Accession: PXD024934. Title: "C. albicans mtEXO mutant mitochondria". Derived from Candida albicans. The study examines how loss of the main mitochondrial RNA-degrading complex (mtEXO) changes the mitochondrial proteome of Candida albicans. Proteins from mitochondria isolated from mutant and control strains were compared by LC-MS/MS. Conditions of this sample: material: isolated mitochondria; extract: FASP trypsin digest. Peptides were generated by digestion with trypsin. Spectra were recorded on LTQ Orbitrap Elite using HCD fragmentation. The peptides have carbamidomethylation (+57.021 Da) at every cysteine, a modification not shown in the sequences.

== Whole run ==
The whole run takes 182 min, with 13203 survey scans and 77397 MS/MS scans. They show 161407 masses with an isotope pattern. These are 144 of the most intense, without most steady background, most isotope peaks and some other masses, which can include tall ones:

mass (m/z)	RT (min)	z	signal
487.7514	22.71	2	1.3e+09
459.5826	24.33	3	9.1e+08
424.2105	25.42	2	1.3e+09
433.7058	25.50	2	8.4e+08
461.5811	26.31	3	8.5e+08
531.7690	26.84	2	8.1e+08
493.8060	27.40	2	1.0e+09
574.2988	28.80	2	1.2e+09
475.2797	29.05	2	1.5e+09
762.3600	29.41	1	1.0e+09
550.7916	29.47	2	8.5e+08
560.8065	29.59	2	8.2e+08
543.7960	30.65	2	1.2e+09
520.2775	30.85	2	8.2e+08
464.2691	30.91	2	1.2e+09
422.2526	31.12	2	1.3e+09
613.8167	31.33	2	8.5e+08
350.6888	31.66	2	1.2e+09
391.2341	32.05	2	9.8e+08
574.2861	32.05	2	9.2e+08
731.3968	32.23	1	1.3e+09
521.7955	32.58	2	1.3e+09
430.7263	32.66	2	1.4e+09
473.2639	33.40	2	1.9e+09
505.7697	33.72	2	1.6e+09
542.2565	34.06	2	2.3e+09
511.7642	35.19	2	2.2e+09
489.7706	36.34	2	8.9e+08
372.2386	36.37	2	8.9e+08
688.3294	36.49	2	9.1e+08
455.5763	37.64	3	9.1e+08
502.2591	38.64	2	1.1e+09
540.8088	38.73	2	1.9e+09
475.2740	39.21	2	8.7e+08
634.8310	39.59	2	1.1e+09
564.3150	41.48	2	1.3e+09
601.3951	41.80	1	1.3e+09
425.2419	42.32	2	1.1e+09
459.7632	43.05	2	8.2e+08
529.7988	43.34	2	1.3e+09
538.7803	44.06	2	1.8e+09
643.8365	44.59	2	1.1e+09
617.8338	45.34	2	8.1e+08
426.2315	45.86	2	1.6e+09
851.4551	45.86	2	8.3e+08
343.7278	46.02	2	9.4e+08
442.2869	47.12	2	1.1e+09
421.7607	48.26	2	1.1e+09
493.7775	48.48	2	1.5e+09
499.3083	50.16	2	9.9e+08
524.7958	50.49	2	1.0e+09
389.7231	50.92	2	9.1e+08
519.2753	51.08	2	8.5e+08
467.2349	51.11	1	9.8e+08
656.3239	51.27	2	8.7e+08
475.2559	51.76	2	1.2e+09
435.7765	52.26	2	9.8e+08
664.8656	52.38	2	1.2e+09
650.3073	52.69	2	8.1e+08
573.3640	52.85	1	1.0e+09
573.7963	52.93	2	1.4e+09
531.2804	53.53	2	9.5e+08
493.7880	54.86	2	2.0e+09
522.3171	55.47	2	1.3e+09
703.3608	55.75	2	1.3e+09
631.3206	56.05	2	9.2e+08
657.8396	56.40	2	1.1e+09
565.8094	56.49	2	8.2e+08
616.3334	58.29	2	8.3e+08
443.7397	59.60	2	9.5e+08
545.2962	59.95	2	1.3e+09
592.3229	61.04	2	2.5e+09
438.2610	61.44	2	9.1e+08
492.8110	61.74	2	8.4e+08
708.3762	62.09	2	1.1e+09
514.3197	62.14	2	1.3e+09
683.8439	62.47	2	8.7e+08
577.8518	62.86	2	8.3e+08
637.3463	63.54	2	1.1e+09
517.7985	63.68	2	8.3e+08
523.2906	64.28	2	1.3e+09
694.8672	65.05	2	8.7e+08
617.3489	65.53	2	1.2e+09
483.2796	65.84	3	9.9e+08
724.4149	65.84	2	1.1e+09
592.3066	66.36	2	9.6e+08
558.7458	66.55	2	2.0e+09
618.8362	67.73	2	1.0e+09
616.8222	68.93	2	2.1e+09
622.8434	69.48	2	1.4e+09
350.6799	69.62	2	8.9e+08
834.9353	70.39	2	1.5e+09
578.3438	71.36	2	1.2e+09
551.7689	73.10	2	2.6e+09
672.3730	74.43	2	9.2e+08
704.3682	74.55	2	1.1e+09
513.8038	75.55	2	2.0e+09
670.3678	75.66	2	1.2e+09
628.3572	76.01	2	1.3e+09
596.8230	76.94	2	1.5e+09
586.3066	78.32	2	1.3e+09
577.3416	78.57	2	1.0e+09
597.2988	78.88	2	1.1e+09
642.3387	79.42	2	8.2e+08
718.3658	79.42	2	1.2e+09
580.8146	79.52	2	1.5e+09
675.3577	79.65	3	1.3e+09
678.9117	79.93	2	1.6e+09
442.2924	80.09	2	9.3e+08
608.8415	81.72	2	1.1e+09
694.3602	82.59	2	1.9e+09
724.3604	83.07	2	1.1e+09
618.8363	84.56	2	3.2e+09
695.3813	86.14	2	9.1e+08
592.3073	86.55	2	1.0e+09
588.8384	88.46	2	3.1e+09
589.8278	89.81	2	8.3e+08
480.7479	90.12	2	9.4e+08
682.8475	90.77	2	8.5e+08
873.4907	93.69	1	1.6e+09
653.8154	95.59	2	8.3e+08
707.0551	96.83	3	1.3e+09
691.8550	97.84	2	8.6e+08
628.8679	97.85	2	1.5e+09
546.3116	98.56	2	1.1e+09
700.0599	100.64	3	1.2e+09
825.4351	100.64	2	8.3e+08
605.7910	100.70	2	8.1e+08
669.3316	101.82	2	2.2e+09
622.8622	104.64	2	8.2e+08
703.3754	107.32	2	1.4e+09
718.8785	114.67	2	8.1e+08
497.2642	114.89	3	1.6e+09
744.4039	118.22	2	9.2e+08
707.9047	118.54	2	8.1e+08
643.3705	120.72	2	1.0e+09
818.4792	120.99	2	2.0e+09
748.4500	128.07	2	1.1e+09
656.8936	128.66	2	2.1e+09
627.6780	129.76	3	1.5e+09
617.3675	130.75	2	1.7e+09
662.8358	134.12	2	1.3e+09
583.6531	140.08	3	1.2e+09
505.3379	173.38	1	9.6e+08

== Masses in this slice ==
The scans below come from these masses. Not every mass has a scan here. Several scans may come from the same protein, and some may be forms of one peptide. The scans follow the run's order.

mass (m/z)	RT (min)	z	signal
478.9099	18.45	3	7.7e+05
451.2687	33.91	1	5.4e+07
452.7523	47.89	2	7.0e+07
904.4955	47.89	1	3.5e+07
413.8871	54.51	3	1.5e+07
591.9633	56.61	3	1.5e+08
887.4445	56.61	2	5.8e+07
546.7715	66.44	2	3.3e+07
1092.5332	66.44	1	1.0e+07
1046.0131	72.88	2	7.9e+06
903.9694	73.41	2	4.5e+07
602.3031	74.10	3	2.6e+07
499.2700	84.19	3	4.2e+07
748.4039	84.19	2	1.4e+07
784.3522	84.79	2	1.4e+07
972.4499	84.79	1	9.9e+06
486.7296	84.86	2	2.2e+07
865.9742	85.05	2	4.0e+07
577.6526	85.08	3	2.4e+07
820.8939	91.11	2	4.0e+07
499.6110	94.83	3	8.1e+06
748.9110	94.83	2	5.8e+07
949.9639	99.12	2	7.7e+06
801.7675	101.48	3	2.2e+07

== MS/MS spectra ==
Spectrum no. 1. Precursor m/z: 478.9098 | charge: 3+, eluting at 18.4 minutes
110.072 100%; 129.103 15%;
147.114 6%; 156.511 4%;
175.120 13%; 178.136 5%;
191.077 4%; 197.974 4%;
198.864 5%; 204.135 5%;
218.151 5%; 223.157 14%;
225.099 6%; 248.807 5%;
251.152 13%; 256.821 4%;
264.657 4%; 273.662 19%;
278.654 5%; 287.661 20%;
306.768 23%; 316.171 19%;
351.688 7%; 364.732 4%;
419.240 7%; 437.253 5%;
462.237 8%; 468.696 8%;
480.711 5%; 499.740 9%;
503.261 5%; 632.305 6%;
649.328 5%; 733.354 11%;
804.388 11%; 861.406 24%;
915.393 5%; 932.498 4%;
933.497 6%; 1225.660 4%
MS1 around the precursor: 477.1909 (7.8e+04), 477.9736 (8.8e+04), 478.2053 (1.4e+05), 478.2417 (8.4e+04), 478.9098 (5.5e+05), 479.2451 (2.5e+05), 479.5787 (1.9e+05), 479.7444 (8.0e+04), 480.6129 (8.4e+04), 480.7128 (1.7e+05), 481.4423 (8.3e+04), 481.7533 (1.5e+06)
Call: HLVSHGATEEQAR (99%)
Assigned peaks:
imm(H)	110.072
y1	175.120
a2	223.157
internal SH	225.099
b2	251.152
b5-H2O++	278.654
b5++	287.661
b6++	316.171
b7++	351.688
b4-H2O	419.240
b4	437.253
y9++	499.740
y4	503.261
y5	632.305
y12++	649.328
y6	733.354
y7	804.388
y8	861.406

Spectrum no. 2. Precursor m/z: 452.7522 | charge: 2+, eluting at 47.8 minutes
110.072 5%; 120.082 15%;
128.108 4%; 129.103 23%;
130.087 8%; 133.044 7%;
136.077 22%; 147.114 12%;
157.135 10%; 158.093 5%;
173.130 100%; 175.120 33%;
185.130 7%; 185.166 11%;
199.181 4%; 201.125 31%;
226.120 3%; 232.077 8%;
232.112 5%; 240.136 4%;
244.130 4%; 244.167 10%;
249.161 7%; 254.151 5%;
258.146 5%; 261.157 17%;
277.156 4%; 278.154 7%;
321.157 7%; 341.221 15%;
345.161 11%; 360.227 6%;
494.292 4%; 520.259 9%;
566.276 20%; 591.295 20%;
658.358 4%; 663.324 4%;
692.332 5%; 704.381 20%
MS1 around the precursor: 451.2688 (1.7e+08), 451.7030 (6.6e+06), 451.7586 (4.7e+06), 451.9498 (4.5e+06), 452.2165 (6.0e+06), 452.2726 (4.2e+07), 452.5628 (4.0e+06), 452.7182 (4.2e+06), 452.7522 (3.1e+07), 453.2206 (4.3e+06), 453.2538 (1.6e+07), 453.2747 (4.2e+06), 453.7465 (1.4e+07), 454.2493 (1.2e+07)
Call: SLLACVNK (98%)
Assigned peaks:
y1-H2O	129.103
y1-NH3	130.087
imm(C(cam))	133.044
y1	147.114
internal LA-CO	157.135
a2	173.130
internal LA	185.130
b2	201.125
internal AC	232.077
y2-NH3	244.130
y2	261.157
internal LAC	345.161
y3	360.227
y4	520.259
y5	591.295
y6	704.381

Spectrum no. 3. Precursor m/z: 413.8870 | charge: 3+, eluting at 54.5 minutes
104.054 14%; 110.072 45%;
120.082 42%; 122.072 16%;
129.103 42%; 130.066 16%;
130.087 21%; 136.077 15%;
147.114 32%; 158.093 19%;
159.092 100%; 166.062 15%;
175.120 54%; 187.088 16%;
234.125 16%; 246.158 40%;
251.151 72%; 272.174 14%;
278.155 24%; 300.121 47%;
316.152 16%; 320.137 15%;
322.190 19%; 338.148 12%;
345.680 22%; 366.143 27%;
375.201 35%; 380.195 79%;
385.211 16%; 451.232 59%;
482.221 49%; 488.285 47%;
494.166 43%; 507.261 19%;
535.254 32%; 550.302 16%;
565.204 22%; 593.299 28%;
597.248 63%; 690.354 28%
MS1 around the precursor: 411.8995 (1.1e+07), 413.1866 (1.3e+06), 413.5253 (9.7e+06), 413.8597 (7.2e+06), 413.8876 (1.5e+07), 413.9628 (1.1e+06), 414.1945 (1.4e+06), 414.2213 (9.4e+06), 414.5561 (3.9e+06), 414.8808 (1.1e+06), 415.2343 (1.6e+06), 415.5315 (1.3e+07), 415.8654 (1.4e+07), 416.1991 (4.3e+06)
Call: LHEAVPSDLMK (99%)
Assigned peaks:
imm(M)	104.054
imm(H)	110.072
y1-H2O	129.103
y1-NH3	130.087
y1	147.114
b2	251.151
y2	278.155
internal PSD	300.121
internal SDL	316.152
internal HEA-H2O	320.137
internal HEA	338.148
y6++	345.680
b3	380.195
b4	451.232
b5	550.302
y5	593.299
y6	690.354

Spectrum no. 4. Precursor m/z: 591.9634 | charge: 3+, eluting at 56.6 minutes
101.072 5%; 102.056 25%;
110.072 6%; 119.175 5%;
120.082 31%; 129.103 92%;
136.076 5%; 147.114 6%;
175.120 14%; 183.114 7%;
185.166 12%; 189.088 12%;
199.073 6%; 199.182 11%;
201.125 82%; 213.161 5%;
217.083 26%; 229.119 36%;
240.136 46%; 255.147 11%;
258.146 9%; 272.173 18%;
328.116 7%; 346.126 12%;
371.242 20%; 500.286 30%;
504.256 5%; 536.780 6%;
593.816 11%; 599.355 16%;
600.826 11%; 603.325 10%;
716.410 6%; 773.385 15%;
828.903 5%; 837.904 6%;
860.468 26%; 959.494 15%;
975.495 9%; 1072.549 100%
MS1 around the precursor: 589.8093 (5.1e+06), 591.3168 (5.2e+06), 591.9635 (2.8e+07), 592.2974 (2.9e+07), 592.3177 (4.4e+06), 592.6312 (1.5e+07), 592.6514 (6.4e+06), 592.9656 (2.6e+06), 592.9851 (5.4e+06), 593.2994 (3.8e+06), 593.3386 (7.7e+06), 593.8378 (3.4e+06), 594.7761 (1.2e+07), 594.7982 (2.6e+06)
Call: VESEEKPDGGFVEVPR (99%)
Assigned peaks:
imm(E)	102.056
imm(F)	120.082
y1	175.120
internal ES-CO	189.088
internal ES-H2O	199.073
a2	201.125
internal ES	217.083
b2	229.119
internal EK-H2O	240.136
y2-NH3	255.147
internal EK	258.146
y2	272.173
internal ESE-H2O	328.116
internal ESE	346.126
y3	371.242
y4	500.286
y10++	536.780
y5	599.355
y11++	600.826
y14++	773.385
y15-H2O++	828.903
y15++	837.904
y8	860.468
y9	975.495
y10	1072.549

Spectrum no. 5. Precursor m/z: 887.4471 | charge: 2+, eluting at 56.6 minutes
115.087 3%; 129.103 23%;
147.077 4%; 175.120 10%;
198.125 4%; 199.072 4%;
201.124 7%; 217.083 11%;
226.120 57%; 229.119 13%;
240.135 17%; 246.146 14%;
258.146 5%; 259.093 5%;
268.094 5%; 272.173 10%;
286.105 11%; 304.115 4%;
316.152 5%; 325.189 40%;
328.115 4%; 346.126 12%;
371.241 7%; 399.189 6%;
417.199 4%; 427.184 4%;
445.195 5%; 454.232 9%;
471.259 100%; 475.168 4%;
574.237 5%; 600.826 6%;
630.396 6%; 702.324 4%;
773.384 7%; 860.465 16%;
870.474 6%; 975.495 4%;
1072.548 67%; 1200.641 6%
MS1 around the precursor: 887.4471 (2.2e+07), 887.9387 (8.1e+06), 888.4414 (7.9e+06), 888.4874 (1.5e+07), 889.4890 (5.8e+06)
Same neutral mass as scan 4, in a different charge state and at about the same time. Shared peaks include that scan's y1, y2, y3, y8, y9, y10, y11++ and y14++.
Call: VESEEKPDGGFVEVPR (90%)
Assigned peaks:
y1	175.120
a2	201.124
b2	229.119
y2	272.173
b3	316.152
internal ESE-H2O	328.115
internal ESE	346.126
y3	371.241
a4	417.199
b4-H2O	427.184
b4	445.195
internal ESEE	475.168
b5	574.237
y11++	600.826
y14++	773.384
y8	860.465
y9	975.495
y10	1072.548
y11	1200.641

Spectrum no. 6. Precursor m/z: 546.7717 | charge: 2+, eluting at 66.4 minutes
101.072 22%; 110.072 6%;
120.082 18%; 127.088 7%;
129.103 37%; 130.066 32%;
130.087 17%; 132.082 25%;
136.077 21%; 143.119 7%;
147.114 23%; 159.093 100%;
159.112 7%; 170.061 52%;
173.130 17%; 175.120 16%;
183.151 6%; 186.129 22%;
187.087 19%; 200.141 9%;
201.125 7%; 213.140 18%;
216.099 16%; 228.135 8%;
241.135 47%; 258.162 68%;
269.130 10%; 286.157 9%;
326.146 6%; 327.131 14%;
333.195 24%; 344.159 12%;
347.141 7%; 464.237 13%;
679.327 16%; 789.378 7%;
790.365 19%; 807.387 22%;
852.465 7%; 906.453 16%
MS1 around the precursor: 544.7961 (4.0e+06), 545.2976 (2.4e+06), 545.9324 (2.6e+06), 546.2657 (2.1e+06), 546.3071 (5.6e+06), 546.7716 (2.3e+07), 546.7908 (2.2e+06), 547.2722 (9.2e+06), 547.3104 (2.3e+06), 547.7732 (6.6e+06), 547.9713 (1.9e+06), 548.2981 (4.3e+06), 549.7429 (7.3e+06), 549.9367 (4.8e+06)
Call: WVQSQMWK (99%)
Assigned peaks:
imm(Q)	101.072
y1-H2O	129.103
y1-NH3	130.087
y1	147.114
imm(W)	159.093
internal VQ-CO	200.141
internal QS	216.099
internal VQ	228.135
a2	258.162
b2	286.157
internal QSQ-H2O	326.146
y2	333.195
internal QSQ	344.159
internal SQM	347.141
y3	464.237
y5	679.327
y6-H2O	789.378
y6-NH3	790.365
y6	807.387
y7	906.453

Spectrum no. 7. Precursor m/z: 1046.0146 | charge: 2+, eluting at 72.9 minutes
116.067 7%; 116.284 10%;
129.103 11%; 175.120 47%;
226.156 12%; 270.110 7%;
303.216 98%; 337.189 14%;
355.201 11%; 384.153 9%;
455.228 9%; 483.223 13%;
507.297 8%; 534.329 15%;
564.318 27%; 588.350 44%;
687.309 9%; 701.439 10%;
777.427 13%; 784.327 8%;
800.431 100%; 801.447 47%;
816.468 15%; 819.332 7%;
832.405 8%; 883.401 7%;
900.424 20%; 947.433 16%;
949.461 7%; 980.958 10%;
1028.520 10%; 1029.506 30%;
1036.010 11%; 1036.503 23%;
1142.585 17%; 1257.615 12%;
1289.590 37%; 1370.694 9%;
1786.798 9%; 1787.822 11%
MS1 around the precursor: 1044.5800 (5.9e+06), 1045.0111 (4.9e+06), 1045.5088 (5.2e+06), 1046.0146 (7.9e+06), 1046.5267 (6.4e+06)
Call: KPEGCFLDINDPDGIDKR with an M+2 precursor (99%)
Assigned peaks:
y1	175.120
b2	226.156
internal PDG	270.110
y2	303.216
b3-H2O	337.189
b3	355.201
y5	588.350
y7	800.431
b7	832.405
b8	947.433
y17++	980.958
y9	1029.506
prec-H2O++	1036.010
prec-NH3++	1036.503
y10	1142.585
y11	1257.615
b11	1289.590
y12	1370.694
b16	1786.798

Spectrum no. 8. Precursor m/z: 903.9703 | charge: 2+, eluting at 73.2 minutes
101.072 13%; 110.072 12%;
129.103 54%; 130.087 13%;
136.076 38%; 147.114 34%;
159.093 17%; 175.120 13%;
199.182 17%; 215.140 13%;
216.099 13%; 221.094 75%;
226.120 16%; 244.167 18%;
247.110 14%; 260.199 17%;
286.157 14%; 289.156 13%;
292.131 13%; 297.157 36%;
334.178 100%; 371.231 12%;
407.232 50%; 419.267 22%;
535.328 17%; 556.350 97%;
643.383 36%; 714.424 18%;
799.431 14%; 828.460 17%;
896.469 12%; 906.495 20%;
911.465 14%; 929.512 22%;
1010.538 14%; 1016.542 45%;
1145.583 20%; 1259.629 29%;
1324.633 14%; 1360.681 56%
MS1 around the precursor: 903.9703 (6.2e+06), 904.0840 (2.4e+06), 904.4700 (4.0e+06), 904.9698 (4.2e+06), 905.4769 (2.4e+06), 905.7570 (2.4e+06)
Call: YGLITNESTNASPAQLK (99%)
Assigned peaks:
imm(Q)	101.072
y1-H2O	129.103
y1-NH3	130.087
imm(Y)	136.076
y1	147.114
internal IT	215.140
internal TN	216.099
b2	221.094
y2	260.199
internal PAQ	297.157
b3	334.178
y3-NH3	371.231
y5	556.350
y6	643.383
y7	714.424
y8	828.460
y9	929.512
y10	1016.542
y11	1145.583
y12	1259.629
y13	1360.681

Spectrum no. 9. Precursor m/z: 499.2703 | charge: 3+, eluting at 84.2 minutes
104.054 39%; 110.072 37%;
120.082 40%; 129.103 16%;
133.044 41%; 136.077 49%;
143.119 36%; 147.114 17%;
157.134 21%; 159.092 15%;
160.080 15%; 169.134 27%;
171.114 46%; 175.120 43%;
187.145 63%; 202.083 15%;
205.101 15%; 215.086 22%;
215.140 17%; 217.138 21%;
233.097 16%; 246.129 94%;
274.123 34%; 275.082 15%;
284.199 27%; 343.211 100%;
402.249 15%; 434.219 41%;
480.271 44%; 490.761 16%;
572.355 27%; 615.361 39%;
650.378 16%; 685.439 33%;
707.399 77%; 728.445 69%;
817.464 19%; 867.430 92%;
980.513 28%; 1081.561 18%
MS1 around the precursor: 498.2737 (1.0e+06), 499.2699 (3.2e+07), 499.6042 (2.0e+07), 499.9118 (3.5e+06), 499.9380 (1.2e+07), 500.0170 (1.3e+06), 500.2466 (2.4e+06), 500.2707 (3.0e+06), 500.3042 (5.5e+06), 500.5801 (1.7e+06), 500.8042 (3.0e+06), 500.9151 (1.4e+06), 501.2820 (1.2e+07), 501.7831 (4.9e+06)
Call: LGLMTLCGGIHPAR (99%)
Assigned peaks:
imm(M)	104.054
imm(H)	110.072
imm(C(cam))	133.044
a2	143.119
b2	171.114
y1	175.120
internal TL-CO	187.145
internal MT-CO	205.101
internal MT-H2O	215.086
internal TL	215.140
internal MT	233.097
internal LC-CO	246.129
internal LC	274.123
internal CGG	275.082
b3	284.199
y3	343.211
y8++	434.219
y4	480.271
y9++	490.761
y6	650.378
y7	707.399
y8	867.430
y9	980.513
y10	1081.561

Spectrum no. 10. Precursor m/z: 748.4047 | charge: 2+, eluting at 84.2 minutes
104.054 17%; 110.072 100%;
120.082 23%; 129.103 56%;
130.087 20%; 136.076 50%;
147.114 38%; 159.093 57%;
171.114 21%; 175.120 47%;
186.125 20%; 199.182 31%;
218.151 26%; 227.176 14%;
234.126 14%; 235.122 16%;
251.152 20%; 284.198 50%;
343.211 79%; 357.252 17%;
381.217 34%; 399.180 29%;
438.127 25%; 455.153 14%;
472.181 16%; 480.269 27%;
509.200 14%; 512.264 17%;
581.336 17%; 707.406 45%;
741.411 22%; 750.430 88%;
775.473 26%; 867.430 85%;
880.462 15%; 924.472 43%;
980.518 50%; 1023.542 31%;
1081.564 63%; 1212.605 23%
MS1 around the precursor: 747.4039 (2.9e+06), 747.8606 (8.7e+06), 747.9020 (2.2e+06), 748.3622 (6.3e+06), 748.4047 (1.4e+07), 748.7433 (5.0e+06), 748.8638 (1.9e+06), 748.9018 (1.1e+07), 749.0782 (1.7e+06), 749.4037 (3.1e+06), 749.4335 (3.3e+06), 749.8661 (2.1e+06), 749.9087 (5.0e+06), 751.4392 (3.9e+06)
The same neutral mass as scan 9, at another charge and at about the same time. The peaks in common include that scan's b3, y1, y3, y4, y7, y8, y9 and y10.
Call: LGLMTLCGGIHPAR (99%)
Assigned peaks:
imm(M)	104.054
imm(H)	110.072
b2	171.114
y1	175.120
internal HP	235.122
internal IH	251.152
b3	284.198
y3	343.211
y4	480.269
y7	707.406
y8	867.430
y9	980.518
y10	1081.564
y11	1212.605
Looks chimeric with: GDNNAVDDLSLYAK (2+, m/z 747.86): y1 147.114, y2 218.151, y3 381.217, b5 472.181, y5 581.336, y8 924.472, y9 1023.542

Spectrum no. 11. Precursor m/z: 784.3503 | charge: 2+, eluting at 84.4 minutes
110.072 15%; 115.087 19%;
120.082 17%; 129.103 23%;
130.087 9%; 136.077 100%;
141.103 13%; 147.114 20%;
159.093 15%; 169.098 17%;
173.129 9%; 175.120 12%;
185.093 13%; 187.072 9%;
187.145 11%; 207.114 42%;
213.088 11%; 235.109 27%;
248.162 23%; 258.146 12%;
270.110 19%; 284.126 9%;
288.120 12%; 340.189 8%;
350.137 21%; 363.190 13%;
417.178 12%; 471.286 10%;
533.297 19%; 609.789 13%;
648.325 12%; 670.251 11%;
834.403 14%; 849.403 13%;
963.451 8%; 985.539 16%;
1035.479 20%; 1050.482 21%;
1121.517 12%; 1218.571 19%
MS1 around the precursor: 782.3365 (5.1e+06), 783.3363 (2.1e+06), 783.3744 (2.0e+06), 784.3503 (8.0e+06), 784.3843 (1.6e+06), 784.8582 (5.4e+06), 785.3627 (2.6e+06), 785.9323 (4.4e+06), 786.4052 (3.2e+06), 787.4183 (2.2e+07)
Call: no peptide assigned

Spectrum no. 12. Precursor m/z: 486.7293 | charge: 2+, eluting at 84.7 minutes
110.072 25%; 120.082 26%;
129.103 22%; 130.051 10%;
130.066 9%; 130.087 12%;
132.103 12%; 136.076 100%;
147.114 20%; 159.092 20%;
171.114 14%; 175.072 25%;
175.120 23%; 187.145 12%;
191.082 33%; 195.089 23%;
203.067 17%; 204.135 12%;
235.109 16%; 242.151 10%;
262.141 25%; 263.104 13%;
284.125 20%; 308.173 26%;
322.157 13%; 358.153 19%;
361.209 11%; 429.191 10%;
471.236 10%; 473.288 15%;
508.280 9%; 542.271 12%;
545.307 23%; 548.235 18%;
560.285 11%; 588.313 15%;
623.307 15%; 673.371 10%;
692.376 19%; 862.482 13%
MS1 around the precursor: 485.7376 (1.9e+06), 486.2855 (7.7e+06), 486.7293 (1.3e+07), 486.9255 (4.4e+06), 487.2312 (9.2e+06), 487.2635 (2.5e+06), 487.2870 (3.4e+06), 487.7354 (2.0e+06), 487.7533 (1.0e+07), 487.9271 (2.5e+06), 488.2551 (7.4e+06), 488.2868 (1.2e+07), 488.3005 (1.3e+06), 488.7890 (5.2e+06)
Call: YWDFVDK (99%)
Assigned peaks:
imm(F)	120.082
y1-H2O	129.103
y1-NH3	130.087
imm(Y)	136.076
y1	147.114
imm(W)	159.092
y2	262.141
a2	322.157
y3	361.209
y4	508.280
y5	623.307

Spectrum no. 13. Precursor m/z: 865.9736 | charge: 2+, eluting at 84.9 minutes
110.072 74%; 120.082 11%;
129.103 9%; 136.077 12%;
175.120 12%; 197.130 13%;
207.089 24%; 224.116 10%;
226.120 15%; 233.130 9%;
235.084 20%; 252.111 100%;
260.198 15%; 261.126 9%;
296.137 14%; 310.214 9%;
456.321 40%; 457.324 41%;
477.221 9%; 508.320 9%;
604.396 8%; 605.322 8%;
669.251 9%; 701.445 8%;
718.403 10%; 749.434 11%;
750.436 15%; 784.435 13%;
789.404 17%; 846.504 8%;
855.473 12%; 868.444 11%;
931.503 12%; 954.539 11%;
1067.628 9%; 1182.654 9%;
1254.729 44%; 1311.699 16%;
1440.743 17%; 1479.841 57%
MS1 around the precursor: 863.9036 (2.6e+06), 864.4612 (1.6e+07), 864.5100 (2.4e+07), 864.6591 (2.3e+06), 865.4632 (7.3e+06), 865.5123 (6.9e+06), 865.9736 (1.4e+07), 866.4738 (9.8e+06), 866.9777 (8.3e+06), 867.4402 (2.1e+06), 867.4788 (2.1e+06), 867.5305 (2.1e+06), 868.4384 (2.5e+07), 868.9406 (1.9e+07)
Call: HNPQPIIFPLSNPTR (90%)
Assigned peaks:
imm(H)	110.072
imm(F)	120.082
y1	175.120
a2	224.116
internal PQ	226.120
b2-NH3	235.084
b2	252.111
b4	477.221
y7	784.435
y8	931.503
y11	1254.729
y13	1479.841

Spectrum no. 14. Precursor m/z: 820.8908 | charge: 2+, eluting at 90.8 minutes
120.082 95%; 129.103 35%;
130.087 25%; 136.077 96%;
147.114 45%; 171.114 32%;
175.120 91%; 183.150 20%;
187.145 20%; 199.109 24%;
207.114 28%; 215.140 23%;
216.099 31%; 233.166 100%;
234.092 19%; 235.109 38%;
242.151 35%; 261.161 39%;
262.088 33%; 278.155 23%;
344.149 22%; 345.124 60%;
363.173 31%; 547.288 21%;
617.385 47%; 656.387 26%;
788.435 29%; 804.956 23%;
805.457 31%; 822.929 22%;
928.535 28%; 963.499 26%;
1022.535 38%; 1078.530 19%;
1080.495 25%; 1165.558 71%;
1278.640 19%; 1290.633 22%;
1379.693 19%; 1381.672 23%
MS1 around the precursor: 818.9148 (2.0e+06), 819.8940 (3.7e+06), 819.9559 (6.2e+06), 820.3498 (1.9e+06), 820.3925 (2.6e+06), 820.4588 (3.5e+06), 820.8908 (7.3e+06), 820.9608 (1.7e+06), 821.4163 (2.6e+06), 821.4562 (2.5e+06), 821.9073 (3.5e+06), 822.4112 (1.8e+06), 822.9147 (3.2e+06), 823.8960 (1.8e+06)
Call: CTTISDTMISAAVDR (90%)
Assigned peaks:
y1	175.120
a2	234.092
internal AAV	242.151
b2	262.088
b3-H2O	345.124
y9	963.499
y10	1078.530
y11	1165.558
y12	1278.640
y13	1379.693

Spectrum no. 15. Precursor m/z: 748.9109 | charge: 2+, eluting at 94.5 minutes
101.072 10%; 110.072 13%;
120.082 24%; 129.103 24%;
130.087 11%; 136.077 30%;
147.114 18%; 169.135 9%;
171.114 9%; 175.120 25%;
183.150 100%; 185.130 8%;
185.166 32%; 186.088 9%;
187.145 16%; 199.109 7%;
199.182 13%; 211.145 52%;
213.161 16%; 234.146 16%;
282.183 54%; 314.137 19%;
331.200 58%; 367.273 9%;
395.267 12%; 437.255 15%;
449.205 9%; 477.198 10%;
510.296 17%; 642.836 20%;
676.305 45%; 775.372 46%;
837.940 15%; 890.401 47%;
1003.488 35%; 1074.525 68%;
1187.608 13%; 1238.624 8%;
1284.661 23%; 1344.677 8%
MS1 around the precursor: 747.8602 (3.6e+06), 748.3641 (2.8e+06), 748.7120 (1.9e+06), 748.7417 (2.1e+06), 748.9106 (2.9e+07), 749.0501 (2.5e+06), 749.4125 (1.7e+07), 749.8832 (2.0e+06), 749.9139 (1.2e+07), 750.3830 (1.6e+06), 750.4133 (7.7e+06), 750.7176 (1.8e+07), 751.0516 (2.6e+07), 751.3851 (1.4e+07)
Call: VLPIALDVGTNNDR (99%)
Assigned peaks:
y1	175.120
a2	185.166
b2	213.161
internal PIA	282.183
internal LPIA	395.267
internal PIALD	510.296
y12++	642.836
y6	676.305
y7	775.372
y8	890.401
y9	1003.488
y10	1074.525
y11	1187.608
y12	1284.661

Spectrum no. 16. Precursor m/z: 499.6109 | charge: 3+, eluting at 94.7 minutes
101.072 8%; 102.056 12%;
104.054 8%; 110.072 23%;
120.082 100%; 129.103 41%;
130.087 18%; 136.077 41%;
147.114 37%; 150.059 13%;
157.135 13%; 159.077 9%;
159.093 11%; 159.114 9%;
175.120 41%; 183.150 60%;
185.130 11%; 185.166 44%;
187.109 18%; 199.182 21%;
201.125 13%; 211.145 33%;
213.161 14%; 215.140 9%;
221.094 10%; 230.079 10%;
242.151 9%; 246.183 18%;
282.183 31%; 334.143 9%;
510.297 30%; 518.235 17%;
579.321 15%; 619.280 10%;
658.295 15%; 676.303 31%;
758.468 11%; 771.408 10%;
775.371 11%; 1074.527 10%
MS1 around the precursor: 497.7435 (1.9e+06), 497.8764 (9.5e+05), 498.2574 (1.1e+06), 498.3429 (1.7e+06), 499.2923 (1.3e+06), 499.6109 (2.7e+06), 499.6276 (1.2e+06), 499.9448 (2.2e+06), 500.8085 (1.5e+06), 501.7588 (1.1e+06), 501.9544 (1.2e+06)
Same neutral mass as scan 15, at another charge and at about the same time. Shared peaks include that scan's b2, y1, y6, y7 and y10.
Call: VLPIALDVGTNNDR (99%)
Assigned peaks:
y1	175.120
a2	185.166
b2	213.161
internal PIA	282.183
internal PIALD	510.297
y4	518.235
y5	619.280
y6-H2O	658.295
y6	676.303
y7	775.371
y10	1074.527

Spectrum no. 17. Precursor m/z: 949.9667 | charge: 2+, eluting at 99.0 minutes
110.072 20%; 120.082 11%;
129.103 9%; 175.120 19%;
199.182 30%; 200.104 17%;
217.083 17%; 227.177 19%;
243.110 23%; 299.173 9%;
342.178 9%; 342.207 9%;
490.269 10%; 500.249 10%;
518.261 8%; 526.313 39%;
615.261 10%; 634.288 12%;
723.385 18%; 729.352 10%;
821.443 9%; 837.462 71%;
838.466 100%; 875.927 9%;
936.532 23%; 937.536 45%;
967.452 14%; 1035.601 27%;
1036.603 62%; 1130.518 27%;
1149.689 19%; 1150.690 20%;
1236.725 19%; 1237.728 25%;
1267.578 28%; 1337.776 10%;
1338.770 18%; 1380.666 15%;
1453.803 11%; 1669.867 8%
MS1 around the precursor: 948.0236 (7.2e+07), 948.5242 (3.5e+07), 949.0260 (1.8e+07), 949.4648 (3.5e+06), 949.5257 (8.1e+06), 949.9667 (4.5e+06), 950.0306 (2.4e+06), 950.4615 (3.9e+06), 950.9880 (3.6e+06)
Call: FPSSVLHYEDFGVSTGR with an M+1 precursor (90%)
Assigned peaks:
imm(H)	110.072
imm(F)	120.082
y1	175.120
a5	490.269
b5-H2O	500.249
b5	518.261
y11++	634.288
y7	723.385
y16++	875.927
y9	967.452
y10	1130.518
y11	1267.578
y12	1380.666

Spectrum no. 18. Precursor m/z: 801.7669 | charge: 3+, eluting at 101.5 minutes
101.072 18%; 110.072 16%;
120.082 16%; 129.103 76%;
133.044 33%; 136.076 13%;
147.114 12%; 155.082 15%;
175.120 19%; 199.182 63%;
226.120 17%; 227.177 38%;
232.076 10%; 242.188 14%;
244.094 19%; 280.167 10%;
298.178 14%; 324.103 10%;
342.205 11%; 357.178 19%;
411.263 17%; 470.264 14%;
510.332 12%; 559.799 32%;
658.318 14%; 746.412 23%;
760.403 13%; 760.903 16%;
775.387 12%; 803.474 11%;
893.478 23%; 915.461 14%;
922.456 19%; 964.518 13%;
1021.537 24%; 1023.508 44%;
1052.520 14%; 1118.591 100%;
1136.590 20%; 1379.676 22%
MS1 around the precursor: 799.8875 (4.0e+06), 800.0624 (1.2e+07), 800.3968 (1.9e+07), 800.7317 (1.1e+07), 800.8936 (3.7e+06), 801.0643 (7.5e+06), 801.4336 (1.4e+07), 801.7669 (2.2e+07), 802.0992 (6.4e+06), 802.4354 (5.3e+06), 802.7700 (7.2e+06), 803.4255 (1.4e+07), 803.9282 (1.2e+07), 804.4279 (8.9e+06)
Call: IKPTVLVGCSTQPGAFTEEIVR with an M+1 precursor (90%)
Assigned peaks:
imm(Q)	101.072
imm(F)	120.082
imm(C(cam))	133.044
y1	175.120
internal PGA	226.120
b2	242.188
internal PTV-H2O	280.167
internal PTV	298.178
internal EIV	342.205
internal PTVL	411.263
internal PTVLV	510.332
y10++	559.799
y6	746.412
y7	893.478
y8	964.518
y9	1021.537
y10	1118.591
y21-NH3++	1136.590

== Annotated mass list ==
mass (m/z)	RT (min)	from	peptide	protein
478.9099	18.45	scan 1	HLVSHGATEEQAR	MAE1
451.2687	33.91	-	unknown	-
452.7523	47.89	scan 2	SLLACVNK	MAE1
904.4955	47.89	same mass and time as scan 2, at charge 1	SLLACVNK	MAE1
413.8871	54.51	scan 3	LHEAVPSDLMK	MAE1
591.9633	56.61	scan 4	VESEEKPDGGFVEVPR	MAE1
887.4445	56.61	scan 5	VESEEKPDGGFVEVPR	MAE1
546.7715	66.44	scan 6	WVQSQMWK	MAE1
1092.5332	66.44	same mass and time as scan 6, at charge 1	WVQSQMWK	MAE1
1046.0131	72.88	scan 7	KPEGCFLDINDPDGIDKR with an M+2 precursor	MAE1
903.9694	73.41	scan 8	YGLITNESTNASPAQLK	MAE1
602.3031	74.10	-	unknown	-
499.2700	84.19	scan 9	LGLMTLCGGIHPAR	MAE1
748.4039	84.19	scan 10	LGLMTLCGGIHPAR	MAE1
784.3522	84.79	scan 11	unknown	-
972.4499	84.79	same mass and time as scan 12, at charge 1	YWDFVDK	MAE1
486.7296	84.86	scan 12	YWDFVDK	MAE1
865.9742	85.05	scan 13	HNPQPIIFPLSNPTR	MAE1
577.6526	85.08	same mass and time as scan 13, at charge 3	HNPQPIIFPLSNPTR	MAE1
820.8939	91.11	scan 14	CTTISDTMISAAVDR	MAE1
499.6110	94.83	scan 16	VLPIALDVGTNNDR	MAE1
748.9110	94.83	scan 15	VLPIALDVGTNNDR	MAE1
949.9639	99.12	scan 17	FPSSVLHYEDFGVSTGR with an M+1 precursor	MAE1
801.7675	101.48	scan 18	IKPTVLVGCSTQPGAFTEEIVR with an M+1 precursor	MAE1

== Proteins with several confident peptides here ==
- Scans 1, 2, 3, 4, 5, 6, 7, 8, 9, 10, 12, 13, 14, 15, 16, 17 and 18: 14 peptides of malate dehydrogenase (oxaloacetate-decarboxylating) (MAE1, Q5A4M2). These scans cover residues 170-187, 226-253, 273-279, 288-304, 367-379, 388-404, 419-448, 453-478, 521-535, 580-595 and 603-610 of its 630 residues.